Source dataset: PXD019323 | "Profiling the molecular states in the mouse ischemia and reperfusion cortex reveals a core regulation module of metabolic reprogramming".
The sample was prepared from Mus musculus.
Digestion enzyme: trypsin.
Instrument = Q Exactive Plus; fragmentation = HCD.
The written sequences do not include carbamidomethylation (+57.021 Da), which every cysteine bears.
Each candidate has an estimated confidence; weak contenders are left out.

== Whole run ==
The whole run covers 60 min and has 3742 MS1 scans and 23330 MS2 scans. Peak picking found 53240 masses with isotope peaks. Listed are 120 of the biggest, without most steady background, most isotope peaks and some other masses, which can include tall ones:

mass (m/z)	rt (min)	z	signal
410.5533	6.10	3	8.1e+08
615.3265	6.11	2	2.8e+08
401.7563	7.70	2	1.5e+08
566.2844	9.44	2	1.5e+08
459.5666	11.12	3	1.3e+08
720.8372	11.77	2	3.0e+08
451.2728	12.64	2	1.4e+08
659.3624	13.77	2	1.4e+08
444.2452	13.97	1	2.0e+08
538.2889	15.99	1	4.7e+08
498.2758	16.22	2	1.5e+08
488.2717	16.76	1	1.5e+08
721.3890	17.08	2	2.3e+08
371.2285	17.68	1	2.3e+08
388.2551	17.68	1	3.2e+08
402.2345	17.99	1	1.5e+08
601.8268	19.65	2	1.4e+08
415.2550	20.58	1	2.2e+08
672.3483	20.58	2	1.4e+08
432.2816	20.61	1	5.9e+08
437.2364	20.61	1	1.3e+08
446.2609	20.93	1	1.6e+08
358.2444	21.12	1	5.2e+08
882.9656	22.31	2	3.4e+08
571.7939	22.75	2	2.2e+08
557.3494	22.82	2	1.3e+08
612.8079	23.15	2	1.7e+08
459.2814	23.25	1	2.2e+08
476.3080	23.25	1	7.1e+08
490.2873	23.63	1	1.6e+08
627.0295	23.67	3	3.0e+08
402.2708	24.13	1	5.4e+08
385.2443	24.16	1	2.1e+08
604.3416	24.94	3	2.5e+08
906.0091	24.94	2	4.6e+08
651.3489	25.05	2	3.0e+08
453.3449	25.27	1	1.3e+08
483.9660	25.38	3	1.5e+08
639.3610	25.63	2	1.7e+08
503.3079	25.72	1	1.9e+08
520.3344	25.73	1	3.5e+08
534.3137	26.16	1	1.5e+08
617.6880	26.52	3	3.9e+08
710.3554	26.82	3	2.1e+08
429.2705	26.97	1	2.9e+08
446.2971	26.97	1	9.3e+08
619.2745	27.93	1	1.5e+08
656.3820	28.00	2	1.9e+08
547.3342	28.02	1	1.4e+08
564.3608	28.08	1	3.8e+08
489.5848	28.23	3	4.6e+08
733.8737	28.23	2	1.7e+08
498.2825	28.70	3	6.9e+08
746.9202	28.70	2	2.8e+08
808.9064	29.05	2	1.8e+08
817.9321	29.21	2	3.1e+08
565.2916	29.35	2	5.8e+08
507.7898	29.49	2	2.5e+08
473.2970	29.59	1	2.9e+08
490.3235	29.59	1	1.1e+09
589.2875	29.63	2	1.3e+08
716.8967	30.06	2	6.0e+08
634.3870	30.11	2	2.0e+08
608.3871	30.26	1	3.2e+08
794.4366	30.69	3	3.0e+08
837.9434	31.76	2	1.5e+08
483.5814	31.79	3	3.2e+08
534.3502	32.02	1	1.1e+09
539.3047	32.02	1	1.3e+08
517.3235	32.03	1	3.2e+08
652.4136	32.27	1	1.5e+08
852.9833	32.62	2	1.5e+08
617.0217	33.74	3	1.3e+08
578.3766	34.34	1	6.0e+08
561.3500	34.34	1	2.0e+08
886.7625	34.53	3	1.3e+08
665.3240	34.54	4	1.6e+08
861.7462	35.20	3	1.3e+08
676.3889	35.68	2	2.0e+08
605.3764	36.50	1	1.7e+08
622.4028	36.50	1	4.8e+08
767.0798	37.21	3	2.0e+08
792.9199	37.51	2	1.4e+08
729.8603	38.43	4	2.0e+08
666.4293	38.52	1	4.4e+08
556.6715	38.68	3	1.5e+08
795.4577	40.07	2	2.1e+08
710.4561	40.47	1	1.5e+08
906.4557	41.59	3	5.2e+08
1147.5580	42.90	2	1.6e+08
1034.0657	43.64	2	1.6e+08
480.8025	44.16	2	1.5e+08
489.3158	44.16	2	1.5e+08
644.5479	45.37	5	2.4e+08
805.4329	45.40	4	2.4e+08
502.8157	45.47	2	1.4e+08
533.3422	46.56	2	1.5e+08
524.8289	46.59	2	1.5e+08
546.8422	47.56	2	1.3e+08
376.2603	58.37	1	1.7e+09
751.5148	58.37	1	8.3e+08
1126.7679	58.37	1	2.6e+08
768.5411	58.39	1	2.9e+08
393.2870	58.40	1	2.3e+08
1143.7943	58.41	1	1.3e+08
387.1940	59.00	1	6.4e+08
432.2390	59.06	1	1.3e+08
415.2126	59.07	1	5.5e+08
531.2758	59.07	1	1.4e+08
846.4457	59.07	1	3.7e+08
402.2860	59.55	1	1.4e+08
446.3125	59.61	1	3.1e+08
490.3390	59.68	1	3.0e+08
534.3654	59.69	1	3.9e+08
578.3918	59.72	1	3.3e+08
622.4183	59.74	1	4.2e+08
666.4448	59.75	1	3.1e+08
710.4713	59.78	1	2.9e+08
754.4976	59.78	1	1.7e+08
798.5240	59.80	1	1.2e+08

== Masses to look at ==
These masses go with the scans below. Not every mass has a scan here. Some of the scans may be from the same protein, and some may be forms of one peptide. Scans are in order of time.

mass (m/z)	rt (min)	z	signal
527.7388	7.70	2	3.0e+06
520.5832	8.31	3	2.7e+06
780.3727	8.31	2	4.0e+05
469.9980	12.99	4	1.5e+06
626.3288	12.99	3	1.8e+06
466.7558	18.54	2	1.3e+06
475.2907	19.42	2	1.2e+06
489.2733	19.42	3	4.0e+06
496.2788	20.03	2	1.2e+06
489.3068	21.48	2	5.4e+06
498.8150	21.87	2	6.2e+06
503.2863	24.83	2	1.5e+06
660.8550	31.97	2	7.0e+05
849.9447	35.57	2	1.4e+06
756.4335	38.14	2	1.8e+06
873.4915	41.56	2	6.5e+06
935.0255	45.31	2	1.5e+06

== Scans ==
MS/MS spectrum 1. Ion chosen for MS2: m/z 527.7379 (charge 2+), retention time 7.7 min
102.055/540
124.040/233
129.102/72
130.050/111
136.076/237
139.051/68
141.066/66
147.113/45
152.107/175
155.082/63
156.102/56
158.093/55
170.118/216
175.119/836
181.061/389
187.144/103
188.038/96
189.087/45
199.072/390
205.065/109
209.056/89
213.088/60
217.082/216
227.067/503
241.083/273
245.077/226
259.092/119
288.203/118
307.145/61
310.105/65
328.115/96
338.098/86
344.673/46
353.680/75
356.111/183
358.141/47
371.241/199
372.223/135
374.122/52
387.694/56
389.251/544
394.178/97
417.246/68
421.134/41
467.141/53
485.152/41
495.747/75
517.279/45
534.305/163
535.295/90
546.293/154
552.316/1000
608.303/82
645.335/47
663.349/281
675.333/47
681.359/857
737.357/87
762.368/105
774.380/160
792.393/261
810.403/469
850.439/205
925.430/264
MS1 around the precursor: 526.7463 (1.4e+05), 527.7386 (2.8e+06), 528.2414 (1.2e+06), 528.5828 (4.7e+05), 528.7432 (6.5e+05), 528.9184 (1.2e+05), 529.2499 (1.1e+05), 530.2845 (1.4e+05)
Best match: EDEEYK(hib)R
Confidence: good
Protein: Acetyl-CoA acetyltransferase, mitochondrial (Acat1, Q8QZT1)
Fragment annotation: 552.316 (y3); 681.359 (y4); 175.119 (y1); 389.251 (y2); 102.055 (a1); 227.067 (b2-H2O); 810.403 (y5); 663.349 (y4-H2O); 241.083 (internal EE-H2O); 925.430 (y6); 792.393 (y5-H2O); 136.076 (Y immonium); 245.077 (b2); 217.082 (a2); 371.241 (y2-H2O); 356.111 (b3-H2O); 534.305 (y3-H2O); 372.223 (y2-NH3); 259.092 (internal EE); 158.093 (y1-NH3); 374.122 (b3); 485.152 (b4-H2O)

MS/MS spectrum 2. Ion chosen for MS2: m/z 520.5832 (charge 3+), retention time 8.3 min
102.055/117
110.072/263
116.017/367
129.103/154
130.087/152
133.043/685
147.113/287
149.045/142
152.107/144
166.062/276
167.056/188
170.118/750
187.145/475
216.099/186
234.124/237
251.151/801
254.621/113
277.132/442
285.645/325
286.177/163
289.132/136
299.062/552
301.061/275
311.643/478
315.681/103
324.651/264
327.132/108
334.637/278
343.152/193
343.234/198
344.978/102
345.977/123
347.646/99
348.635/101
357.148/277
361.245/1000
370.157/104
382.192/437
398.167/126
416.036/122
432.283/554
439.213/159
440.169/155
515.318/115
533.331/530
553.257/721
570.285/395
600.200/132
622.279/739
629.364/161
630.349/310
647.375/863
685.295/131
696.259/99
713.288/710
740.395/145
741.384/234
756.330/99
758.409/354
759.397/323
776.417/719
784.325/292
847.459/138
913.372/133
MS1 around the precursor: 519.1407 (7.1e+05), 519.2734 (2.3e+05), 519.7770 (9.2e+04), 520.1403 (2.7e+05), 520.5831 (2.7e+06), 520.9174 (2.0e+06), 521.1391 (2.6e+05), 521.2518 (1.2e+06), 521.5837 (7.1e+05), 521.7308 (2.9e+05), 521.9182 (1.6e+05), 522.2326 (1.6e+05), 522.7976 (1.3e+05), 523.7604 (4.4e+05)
Best match: IHMGNCAENTAK(hib)K
Confidence: good
Protein: Acetyl-CoA acetyltransferase, mitochondrial (Acat1, Q8QZT1)
Fragment annotation: 361.245 (y2); 647.375 (y5); 251.151 (b2); 553.257 (b5); 776.417 (y6); 713.288 (b6); 133.043 (C(cam) immonium); 432.283 (y3); 533.331 (y4); 277.132 (b5++); 382.192 (b3); 758.409 (y6-H2O); 759.397 (y6-NH3); 630.349 (y5-NH3); 784.325 (b7); 147.113 (y1); 357.148 (b6++); 110.072 (H immonium); 343.234 (y2-H2O); 216.099 (internal NT); 286.177 (internal AK(hib)); 629.364 (y5-H2O); 439.213 (b4); 129.103 (y1-H2O); 130.087 (y1-NH3); 847.459 (y7); 913.372 (b8); 685.295 (a6); 102.055 (E immonium); 515.318 (y4-H2O); 315.681 (y5-NH3++); 348.635 (b6-NH3++); 756.330 (a7); 696.259 (b6-NH3)

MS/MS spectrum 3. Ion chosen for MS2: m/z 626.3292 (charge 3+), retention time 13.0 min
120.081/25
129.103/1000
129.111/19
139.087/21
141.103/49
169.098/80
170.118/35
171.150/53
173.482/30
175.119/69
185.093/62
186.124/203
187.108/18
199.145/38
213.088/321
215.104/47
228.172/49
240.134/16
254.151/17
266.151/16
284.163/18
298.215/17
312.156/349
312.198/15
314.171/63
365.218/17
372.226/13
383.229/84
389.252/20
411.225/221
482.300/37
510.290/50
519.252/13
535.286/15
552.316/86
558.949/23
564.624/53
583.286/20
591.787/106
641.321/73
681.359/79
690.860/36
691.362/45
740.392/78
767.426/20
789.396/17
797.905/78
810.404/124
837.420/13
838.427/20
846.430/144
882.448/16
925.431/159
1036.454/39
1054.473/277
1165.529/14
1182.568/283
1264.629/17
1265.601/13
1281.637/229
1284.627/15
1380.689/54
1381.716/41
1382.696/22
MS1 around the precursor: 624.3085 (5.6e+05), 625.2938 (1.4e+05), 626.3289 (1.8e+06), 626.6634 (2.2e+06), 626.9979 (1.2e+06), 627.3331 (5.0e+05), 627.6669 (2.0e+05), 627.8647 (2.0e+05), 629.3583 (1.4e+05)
Against scan 1, this peptide measures about 822.50 Da heavier. The peaks in common include that scan's y1, y2, y3, y4, y5 and y6.
Best match: GKPDVVVKEDEEYK(hib)R
Confidence: good
Protein: Acetyl-CoA acetyltransferase, mitochondrial (Acat1, Q8QZT1)
Fragment annotation: 312.156 (internal PDV); 213.088 (internal PD); 1182.568 (y8); 1054.473 (y7); 1281.637 (y9); 411.225 (internal PDVV); 186.124 (b2); 925.431 (y6); 846.430 (y13++); 810.404 (y5); 591.787 (y8++); 552.316 (y3); 169.098 (b2-NH3); 681.359 (y4); 740.392 (y11++); 797.905 (y12++); 641.321 (y9++); 175.119 (y1); 314.171 (internal DVV); 185.093 (internal PD-CO); 171.150 (internal VV-CO); 564.624 (y13+++); 510.290 (internal PDVVV); 228.172 (internal VK); 215.104 (internal DV); 691.362 (y10++ iso1); 1036.454 (y7-H2O); 199.145 (internal VV); 690.860 (y10++); 389.252 (y2); 187.108 (internal DV-CO); 298.215 (internal VVV); 789.396 (y12-NH3++); 240.134 (b5-H2O++); 266.151 (b3-NH3); 535.286 (y3-NH3); 837.420 (y13-H2O++); 372.226 (y2-NH3)

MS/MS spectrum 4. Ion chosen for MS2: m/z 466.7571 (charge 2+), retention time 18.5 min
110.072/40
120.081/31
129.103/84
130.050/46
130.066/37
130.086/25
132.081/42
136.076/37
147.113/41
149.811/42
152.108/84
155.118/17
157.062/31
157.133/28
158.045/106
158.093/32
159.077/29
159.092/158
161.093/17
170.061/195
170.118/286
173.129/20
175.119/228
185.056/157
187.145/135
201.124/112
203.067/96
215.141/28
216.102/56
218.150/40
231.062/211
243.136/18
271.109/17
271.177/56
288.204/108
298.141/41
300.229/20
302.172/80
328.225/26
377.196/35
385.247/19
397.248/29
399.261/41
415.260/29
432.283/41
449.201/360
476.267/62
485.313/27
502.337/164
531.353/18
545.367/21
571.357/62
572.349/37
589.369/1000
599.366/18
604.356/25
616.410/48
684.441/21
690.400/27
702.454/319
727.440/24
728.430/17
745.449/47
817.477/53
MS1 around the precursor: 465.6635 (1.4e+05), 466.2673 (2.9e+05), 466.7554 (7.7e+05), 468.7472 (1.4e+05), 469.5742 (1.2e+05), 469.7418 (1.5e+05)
Best match: DDISK(hib)LR
Confidence: good
Protein: Isoleucine--tRNA ligase, mitochondrial (Iars2, Q8BIJ6)
Fragment annotation: 589.369 (y4); 702.454 (y5); 175.119 (y1); 231.062 (b2); 502.337 (y3); 201.124 (internal IS); 288.204 (y2); 203.067 (a2); 302.172 (internal SK(hib)); 571.357 (y4-H2O); 271.177 (y2-NH3); 817.477 (y6); 158.093 (y1-NH3); 397.248 (internal ISK(hib)-H2O); 415.260 (internal ISK(hib)); 485.313 (y3-NH3); 328.225 (internal K(hib)L); 684.441 (y5-H2O); 300.229 (internal K(hib)L-CO); 173.129 (internal IS-CO)

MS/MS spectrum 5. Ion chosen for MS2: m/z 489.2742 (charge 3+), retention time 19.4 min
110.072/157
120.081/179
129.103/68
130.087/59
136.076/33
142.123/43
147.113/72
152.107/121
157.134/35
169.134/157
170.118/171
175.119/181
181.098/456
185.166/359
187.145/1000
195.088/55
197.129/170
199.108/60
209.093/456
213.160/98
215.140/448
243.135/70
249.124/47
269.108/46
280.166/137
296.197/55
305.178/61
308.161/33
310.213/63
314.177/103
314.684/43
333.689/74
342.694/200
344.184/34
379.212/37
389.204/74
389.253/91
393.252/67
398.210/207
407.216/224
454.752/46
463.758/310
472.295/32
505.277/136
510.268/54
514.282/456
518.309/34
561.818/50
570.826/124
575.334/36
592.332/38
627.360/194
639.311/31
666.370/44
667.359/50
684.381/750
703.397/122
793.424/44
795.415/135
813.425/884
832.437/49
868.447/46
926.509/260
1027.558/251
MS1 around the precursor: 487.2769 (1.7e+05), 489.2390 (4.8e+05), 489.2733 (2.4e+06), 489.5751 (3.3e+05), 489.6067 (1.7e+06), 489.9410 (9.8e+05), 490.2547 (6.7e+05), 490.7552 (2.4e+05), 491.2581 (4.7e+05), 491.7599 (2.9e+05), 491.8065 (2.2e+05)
Best match: EPVITLEGHTK(hib)R
Confidence: good
Protein: Coronin-1A (Coro1a, O89053)
Fragment annotation: 187.145 (internal IT-CO); 813.425 (y6); 684.381 (y5); 514.282 (y8++); 209.093 (b2-H2O); 215.140 (internal IT); 185.166 (internal VI-CO); 463.758 (y7++); 926.509 (y7); 1027.558 (y8); 407.216 (y6++); 398.210 (y6-H2O++); 342.694 (y5++); 627.360 (y4); 175.119 (y1); 197.129 (internal PV); 110.072 (H immonium); 169.134 (internal PV-CO); 505.277 (y8-H2O++); 795.415 (y6-H2O); 570.826 (y9++); 213.160 (internal VI); 389.253 (y2); 333.689 (y5-H2O++); 243.135 (internal LE); 310.213 (internal PVI); 305.178 (y4-H2O++); 199.108 (a2); 195.088 (internal GH); 510.268 (internal GHTK(hib)); 561.818 (y9-H2O++); 667.359 (y5-NH3); 454.752 (y7-H2O++); 666.370 (y5-H2O); 344.184 (internal TLE); 308.161 (b3-H2O)

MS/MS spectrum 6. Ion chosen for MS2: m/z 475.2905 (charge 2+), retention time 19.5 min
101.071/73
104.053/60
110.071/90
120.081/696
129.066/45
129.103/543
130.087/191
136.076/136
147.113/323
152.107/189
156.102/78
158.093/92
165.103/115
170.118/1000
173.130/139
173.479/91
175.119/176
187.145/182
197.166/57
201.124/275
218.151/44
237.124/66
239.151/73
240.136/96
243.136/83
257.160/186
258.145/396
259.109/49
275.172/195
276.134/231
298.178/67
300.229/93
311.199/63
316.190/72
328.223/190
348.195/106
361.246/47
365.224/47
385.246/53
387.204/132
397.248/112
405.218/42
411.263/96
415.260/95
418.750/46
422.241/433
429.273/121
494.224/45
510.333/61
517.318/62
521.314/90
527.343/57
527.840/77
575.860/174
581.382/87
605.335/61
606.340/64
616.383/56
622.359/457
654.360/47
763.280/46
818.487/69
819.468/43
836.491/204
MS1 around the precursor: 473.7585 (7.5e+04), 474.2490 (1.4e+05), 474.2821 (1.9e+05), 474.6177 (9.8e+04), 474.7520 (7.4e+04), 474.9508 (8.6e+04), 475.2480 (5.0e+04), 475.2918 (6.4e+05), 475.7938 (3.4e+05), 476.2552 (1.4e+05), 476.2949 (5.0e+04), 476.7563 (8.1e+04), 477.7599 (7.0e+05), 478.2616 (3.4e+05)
Best match: LK(hib)TVFQK
Confidence: good
Protein: Acetyl-CoA acetyltransferase, mitochondrial (Acat1, Q8QZT1) (or a close relative)
Fragment annotation: 120.081 (F immonium); 129.103 (y1-H2O); 622.359 (y5); 422.241 (y3); 258.145 (y2-NH3); 147.113 (y1); 201.124 (internal TV); 276.134 (internal FQ); 836.491 (y6); 275.172 (y2); 130.087 (y1-NH3); 328.223 (b2); 257.160 (y2-H2O); 173.130 (internal TV-CO); 429.273 (b3); 397.248 (internal K(hib)TV-H2O); 348.195 (internal TVF); 411.263 (b3-H2O); 415.260 (internal K(hib)TV); 300.229 (a2); 521.314 (y4); 101.071 (Q immonium); 316.190 (internal K(hib)T); 818.487 (y6-H2O); 298.178 (internal K(hib)T-H2O); 311.199 (b2-NH3); 605.335 (y5-NH3); 510.333 (b4-H2O); 418.750 (y6++); 819.468 (y6-NH3); 405.218 (y3-NH3)

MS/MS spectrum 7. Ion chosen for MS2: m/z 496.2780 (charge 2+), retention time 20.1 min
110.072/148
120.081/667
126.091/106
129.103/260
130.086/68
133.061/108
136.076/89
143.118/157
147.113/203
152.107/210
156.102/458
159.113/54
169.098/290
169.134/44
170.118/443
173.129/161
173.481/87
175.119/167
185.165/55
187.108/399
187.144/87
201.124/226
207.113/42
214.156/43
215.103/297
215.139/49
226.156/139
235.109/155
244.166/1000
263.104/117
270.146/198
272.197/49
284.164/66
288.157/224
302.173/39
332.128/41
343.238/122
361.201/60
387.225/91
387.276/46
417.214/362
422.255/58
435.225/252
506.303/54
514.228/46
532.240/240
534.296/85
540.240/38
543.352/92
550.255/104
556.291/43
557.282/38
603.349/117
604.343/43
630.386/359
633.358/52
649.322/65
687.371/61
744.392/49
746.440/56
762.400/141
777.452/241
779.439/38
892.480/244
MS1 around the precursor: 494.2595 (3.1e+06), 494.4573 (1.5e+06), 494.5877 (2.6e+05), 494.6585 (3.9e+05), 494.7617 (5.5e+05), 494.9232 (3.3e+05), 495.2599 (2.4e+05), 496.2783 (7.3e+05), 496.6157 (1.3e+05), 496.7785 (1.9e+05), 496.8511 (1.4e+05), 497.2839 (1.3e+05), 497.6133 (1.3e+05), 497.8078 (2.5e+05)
Best match: VDFSK(lac)VPK
Confidence: good
Protein: Acetyl-CoA acetyltransferase, mitochondrial (Acat1, Q8QZT1)
Fragment annotation: 244.166 (y2); 120.081 (F immonium); 187.108 (a2); 417.214 (internal FSK(lac)-H2O); 630.386 (y5); 215.103 (b2); 129.103 (y1-H2O); 435.225 (internal FSK(lac)); 892.480 (y7); 777.452 (y6); 147.113 (y1); 226.156 (y2-H2O); 343.238 (y3); 550.255 (internal DFSK(lac)); 543.352 (y4); 387.225 (internal SK(lac)V); 534.296 (internal FSK(lac)V); 130.086 (y1-NH3); 649.322 (b5)

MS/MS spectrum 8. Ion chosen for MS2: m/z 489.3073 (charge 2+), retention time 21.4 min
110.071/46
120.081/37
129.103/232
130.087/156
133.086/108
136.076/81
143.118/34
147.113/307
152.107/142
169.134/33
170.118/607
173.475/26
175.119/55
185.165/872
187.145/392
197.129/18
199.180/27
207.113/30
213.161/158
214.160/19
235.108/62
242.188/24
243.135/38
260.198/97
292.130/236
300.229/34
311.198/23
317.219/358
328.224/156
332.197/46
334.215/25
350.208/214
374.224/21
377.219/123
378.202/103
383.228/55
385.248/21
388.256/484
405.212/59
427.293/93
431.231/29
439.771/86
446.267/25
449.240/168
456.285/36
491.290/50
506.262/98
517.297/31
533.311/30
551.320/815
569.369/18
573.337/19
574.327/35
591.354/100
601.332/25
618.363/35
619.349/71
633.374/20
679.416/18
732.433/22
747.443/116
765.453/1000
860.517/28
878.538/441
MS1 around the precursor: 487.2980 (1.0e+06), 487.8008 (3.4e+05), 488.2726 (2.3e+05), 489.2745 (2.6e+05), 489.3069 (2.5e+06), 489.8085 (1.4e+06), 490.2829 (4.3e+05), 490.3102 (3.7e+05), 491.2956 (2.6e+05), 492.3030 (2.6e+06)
Best match: VLK(hib)YAGLK
Confidence: good
Protein: Acetyl-CoA acetyltransferase, mitochondrial (Acat1, Q8QZT1)
Fragment annotation: 765.453 (y6); 185.165 (a2); 551.320 (y5); 388.256 (y4); 878.538 (y7); 317.219 (y3); 147.113 (y1); 292.130 (internal YAG); 129.103 (y1-H2O); 350.208 (internal K(hib)Y-CO); 449.240 (internal K(hib)YA); 213.161 (b2); 130.087 (y1-NH3); 328.224 (internal LK(hib)); 378.202 (internal K(hib)Y); 506.262 (internal K(hib)YAG); 260.198 (y2); 427.293 (b3); 439.771 (y7++); 136.076 (Y immonium); 235.108 (internal YA); 405.212 (internal YAGL); 383.228 (y6++); 491.290 (internal LK(hib)Y); 300.229 (internal LK(hib)-CO); 207.113 (internal YA-CO); 242.188 (y2-H2O)

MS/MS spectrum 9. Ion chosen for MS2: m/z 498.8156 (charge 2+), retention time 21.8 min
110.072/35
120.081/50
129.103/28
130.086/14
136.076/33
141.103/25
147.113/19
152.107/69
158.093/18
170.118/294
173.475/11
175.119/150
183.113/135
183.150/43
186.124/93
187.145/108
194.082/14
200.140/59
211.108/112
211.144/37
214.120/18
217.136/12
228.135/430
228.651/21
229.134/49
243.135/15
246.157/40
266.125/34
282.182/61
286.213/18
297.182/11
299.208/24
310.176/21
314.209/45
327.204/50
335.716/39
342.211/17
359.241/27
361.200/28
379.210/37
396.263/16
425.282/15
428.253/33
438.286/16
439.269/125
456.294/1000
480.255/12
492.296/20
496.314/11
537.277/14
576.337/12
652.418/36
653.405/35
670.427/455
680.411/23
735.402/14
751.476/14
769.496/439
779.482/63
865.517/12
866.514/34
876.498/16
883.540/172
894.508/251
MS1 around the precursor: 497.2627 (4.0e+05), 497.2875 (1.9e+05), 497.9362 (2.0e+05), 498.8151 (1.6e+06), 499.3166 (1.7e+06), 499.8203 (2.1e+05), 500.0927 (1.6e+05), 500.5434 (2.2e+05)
Best match: LNVK(hib)PLAR
Confidence: good
Protein: Acetyl-CoA acetyltransferase, mitochondrial (Acat1, Q8QZT1)
Fragment annotation: 456.294 (y4); 670.427 (y5); 769.496 (y6); 228.135 (b2); 883.540 (y7); 175.119 (y1); 439.269 (y4-NH3); 211.108 (b2-NH3); 186.124 (internal NV-CO); 282.182 (internal PLA); 200.140 (a2); 327.204 (b3); 314.209 (internal VK(hib)); 183.150 (internal PL-CO); 246.157 (y2); 335.716 (y5++); 211.144 (internal PL); 653.405 (y5-NH3); 866.514 (y7-NH3); 428.253 (internal NVK(hib)); 359.241 (y3); 299.208 (a3); 310.176 (b3-NH3); 228.651 (y4++); 286.213 (internal VK(hib)-CO); 214.120 (internal NV); 158.093 (y1-NH3); 342.211 (y3-NH3); 438.286 (y4-H2O); 751.476 (b6); 496.314 (internal K(hib)PLA)

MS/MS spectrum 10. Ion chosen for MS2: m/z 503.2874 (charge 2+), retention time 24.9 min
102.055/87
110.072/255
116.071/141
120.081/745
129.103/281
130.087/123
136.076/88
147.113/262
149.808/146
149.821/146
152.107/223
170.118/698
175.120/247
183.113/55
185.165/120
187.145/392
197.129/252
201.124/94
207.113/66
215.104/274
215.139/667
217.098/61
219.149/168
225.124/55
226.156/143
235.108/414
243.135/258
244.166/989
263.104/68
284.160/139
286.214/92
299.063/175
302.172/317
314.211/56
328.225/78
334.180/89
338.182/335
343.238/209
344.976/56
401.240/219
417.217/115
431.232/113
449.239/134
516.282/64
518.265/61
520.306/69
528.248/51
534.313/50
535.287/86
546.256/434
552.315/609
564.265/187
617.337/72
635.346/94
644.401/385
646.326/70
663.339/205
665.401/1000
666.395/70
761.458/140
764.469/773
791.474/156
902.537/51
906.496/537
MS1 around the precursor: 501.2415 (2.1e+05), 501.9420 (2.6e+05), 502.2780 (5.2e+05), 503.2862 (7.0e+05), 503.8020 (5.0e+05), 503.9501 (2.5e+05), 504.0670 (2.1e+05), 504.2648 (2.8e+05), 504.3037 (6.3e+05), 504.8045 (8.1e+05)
Compared with scan 7, this peptide measures about 14.02 Da heavier. The peaks in common include that scan's b2, y1, y2 and y3. Shifted by that mass: that scan's b5 to 663.339, y5 to 644.401, y6 to 791.474, y7 to 906.496.
Best match: VDFSK(hib)VPK
Confidence: good
Protein: Acetyl-CoA acetyltransferase, mitochondrial (Acat1, Q8QZT1)
Fragment annotation: 244.166 (y2); 120.081 (F immonium); 906.496 (y7); 644.401 (y5); 129.103 (y1-H2O); 215.104 (b2); 147.113 (y1); 401.240 (internal SK(hib)V); 343.238 (y3); 663.339 (b5); 791.474 (y6); 226.156 (y2-H2O); 449.239 (internal FSK(hib)); 130.087 (y1-NH3); 431.232 (internal FSK(hib)-H2O); 635.346 (a5); 334.180 (a3)

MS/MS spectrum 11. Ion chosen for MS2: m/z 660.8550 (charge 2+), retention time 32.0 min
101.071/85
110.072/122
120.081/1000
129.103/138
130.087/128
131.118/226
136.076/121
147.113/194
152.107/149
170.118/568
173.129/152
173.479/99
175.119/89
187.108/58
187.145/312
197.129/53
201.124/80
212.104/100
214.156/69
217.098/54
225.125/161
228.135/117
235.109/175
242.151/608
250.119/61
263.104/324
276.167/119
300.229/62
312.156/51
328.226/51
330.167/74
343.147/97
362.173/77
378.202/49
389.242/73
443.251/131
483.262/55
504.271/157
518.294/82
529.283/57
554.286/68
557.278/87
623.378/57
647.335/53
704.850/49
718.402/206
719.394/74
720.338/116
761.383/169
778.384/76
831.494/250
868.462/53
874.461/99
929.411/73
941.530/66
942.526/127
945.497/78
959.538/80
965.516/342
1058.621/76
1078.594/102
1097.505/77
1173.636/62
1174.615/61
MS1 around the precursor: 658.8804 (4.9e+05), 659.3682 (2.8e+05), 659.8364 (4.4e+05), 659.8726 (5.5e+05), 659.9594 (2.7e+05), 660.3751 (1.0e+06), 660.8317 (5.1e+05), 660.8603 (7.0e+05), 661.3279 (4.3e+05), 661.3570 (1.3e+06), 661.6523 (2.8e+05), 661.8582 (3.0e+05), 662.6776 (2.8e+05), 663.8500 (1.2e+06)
Best match: FDVQLK(hib)DLEK
Confidence: good
Protein: Small ribosomal subunit protein uS8 (Rps15a, P62245)
Fragment annotation: 120.081 (F immonium); 263.104 (b2); 831.494 (y6); 718.402 (y5); 147.113 (y1); 235.109 (a2); 504.271 (y4); 129.103 (y1-H2O); 443.251 (internal LK(hib)D); 130.087 (y1-NH3); 942.526 (y7-NH3); 101.071 (Q immonium); 959.538 (y7); 362.173 (b3); 1058.621 (y8); 389.242 (y3); 941.530 (y7-H2O); 1173.636 (y9); 1174.615 (b9)

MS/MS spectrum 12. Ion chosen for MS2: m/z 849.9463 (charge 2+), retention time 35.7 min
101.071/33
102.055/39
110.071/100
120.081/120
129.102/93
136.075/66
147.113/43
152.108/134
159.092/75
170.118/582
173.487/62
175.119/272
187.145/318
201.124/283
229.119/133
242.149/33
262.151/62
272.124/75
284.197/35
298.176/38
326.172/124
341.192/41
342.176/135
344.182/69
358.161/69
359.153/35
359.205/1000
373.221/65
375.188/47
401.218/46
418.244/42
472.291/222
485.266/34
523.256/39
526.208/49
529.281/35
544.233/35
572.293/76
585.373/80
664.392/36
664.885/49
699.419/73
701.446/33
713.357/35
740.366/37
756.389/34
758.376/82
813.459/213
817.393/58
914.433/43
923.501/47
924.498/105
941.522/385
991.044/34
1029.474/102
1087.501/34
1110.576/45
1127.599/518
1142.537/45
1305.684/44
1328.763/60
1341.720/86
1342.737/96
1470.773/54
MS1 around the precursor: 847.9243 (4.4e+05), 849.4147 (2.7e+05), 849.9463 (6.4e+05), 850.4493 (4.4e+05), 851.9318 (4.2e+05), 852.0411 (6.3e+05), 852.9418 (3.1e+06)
Best match: DLEK(hib)WQNNLLPSR
Confidence: good
Protein: Small ribosomal subunit protein uS8 (Rps15a, P62245)
Fragment annotation: 359.205 (y3); 1127.599 (y9); 941.522 (y8); 201.124 (a2); 175.119 (y1); 472.291 (y4); 813.459 (y7); 342.176 (y3-NH3); 229.119 (b2); 326.172 (internal EK(hib)-H2O); 924.498 (y8-NH3); 1341.720 (y10); 758.376 (b5); 585.373 (y5); 572.293 (b4); 159.092 (W immonium); 699.419 (y6); 344.182 (internal EK(hib)); 358.161 (b3); 373.221 (internal K(hib)W-CO); 262.151 (y2); 1470.773 (y11); 923.501 (y8-H2O); 401.218 (internal K(hib)W); 1110.576 (y9-NH3); 341.192 (y3-H2O); 102.055 (E immonium); 298.176 (internal LPS); 740.366 (b5-H2O); 529.281 (internal K(hib)WQ); 101.071 (Q immonium)

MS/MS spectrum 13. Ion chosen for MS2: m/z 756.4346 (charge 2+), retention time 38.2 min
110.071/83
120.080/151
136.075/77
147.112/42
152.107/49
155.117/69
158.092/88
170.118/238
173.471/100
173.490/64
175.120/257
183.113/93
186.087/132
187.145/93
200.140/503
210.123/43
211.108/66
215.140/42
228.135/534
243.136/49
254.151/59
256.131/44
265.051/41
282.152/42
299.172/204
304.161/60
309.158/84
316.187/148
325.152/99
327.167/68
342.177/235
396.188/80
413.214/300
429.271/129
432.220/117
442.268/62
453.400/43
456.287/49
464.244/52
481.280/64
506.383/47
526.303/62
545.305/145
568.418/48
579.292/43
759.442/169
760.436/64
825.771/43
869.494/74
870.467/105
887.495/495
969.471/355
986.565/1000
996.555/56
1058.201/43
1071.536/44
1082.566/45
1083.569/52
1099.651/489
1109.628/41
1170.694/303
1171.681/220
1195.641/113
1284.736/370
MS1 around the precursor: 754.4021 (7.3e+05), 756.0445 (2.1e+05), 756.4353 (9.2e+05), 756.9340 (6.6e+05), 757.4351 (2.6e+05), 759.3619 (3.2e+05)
Best match: NLNAIVQK(hib)LQER
Confidence: good
Protein: Coronin-1A (Coro1a, O89053)
Fragment annotation: 986.565 (y7); 228.135 (b2); 200.140 (a2); 887.495 (y6); 1099.651 (y8); 1284.736 (y10); 1170.694 (y9); 413.214 (b4); 175.120 (y1); 342.177 (b3); 299.172 (internal LNA); 759.442 (y5); 545.305 (y4); 186.087 (internal NA); 432.220 (y3); 870.467 (y6-NH3); 325.152 (b3-NH3); 158.092 (y1-NH3); 396.188 (b4-NH3); 869.494 (y6-H2O); 211.108 (b2-NH3); 442.268 (internal VQK(hib)); 526.303 (b5); 304.161 (y2); 210.123 (b2-H2O)

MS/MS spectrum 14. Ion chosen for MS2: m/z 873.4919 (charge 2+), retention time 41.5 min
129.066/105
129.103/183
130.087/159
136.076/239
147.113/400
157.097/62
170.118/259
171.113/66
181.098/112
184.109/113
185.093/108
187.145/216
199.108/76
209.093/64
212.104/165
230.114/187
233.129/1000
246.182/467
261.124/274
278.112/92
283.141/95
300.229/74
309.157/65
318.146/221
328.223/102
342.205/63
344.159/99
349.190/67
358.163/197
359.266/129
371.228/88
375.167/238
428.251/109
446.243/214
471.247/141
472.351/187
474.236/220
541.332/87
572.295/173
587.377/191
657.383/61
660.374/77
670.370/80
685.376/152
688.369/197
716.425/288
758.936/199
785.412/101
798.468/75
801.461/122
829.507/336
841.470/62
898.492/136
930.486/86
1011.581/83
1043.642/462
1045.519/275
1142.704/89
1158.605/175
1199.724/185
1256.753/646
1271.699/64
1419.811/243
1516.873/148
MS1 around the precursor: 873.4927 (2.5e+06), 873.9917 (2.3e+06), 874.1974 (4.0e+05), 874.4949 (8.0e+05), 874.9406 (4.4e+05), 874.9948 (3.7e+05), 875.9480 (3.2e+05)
Best match: GATPYGGVK(hib)LEDLIVK
Confidence: good
Protein: Acetyl-CoA acetyltransferase, mitochondrial (Acat1, Q8QZT1)
Fragment annotation: 233.129 (internal PY-CO); 1256.753 (y11); 246.182 (y2); 1043.642 (y8); 147.113 (y1); 829.507 (y7); 716.425 (y6); 261.124 (internal PY); 1419.811 (y12); 136.076 (Y immonium); 375.167 (internal PYGG); 318.146 (internal PYG); 474.236 (internal PYGGV); 758.936 (y13++); 358.163 (internal LED); 688.369 (internal PYGGVK(hib)); 587.377 (y5); 472.351 (y4); 230.114 (b3); 1199.724 (y10); 129.103 (y1-H2O); 572.295 (internal K(hib)LED); 212.104 (b3-H2O); 130.087 (y1-NH3); 1516.873 (y13); 471.247 (internal LEDL); 359.266 (y3); 181.098 (internal TP-H2O); 428.251 (internal GGVK(hib)); 129.066 (b2); 328.223 (internal K(hib)L); 278.112 (internal YGG); 1142.704 (y9); 371.228 (internal GVK(hib)); 199.108 (internal TP); 300.229 (internal K(hib)L-CO); 171.113 (internal TP-CO); 309.157 (b4-H2O); 342.205 (internal DLI); 157.097 (internal GV)

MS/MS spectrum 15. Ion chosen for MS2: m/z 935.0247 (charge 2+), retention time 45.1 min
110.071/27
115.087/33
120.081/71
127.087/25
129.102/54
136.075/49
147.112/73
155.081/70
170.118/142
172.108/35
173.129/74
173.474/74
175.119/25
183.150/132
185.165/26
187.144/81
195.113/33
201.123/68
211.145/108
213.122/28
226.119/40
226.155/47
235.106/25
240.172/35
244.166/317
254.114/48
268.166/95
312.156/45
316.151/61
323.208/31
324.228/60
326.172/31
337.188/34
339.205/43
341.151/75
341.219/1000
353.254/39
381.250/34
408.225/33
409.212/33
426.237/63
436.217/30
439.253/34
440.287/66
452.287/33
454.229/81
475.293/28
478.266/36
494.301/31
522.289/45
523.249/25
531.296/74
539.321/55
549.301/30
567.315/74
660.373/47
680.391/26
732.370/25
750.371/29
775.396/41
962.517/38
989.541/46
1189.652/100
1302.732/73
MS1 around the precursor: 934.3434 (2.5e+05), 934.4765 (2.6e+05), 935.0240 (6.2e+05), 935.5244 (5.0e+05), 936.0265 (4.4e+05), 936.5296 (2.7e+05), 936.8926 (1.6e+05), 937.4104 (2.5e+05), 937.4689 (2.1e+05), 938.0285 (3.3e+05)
Best match: DAGPLLISLK(hib)DGYVPPK
Confidence: good
Protein: Coronin-1A (Coro1a, O89053)
Fragment annotation: 341.219 (y3); 244.166 (y2); 183.150 (internal PL-CO); 211.145 (internal PL); 1189.652 (y10); 268.166 (internal GPL); 454.229 (b5); 341.151 (b4); 567.315 (b6); 173.129 (internal IS-CO); 1302.732 (y11); 147.112 (y1); 155.081 (internal GP); 201.123 (internal IS); 440.287 (y4); 426.237 (a5); 324.228 (internal PLL); 539.321 (b10-NH3++); 129.102 (y1-H2O); 136.075 (Y immonium); 660.373 (y6); 226.155 (y2-H2O); 989.541 (y8); 339.205 (internal AGPL); 775.396 (y7); 226.119 (internal AGP); 381.250 (internal GPLL); 195.113 (internal PP); 323.208 (y3-H2O); 549.301 (b6-H2O); 436.217 (b5-H2O); 680.391 (b7); 127.087 (internal GP-CO)

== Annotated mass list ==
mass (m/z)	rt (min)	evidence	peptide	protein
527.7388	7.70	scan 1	EDEEYK(hib)R	Acat1
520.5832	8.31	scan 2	IHMGNCAENTAK(hib)K	Acat1
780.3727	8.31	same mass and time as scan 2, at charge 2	IHMGNCAENTAK(hib)K	Acat1
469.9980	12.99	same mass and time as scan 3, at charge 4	GKPDVVVKEDEEYK(hib)R	Acat1
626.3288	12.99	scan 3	GKPDVVVKEDEEYK(hib)R	Acat1
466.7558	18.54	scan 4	DDISK(hib)LR	Iars2
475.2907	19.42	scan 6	LK(hib)TVFQK	Acat1 (or a close relative)
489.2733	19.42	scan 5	EPVITLEGHTK(hib)R	Coro1a
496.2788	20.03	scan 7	VDFSK(lac)VPK	Acat1
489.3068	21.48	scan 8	VLK(hib)YAGLK	Acat1
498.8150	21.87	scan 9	LNVK(hib)PLAR	Acat1
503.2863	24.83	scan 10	VDFSK(hib)VPK	Acat1
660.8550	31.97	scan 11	FDVQLK(hib)DLEK	Rps15a
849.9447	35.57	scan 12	DLEK(hib)WQNNLLPSR	Rps15a
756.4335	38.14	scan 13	NLNAIVQK(hib)LQER	Coro1a
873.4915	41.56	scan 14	GATPYGGVK(hib)LEDLIVK	Acat1
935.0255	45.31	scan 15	DAGPLLISLK(hib)DGYVPPK	Coro1a

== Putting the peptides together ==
- Scans 1, 2, 3, 6, 7, 8, 9, 10 and 14: 8 peptides of Acetyl-CoA acetyltransferase, mitochondrial (Acat1, Q8QZT1). These scans cover residues 163-178, 188-200, 241-270, 301-308 and 333-340 of its 424 residues. 1 of the peptides could also come from a close relative.
- Scans 5, 13 and 15: 3 peptides of Coronin-1A (Coro1a, O89053). These scans cover residues 122-133, 384-400 and 439-450 of its 461 residues.
- Scans 11 and 12: 2 peptides of Small ribosomal subunit protein uS8 (Rps15a, P62245). These scans cover residues 79-97 of its 130 residues.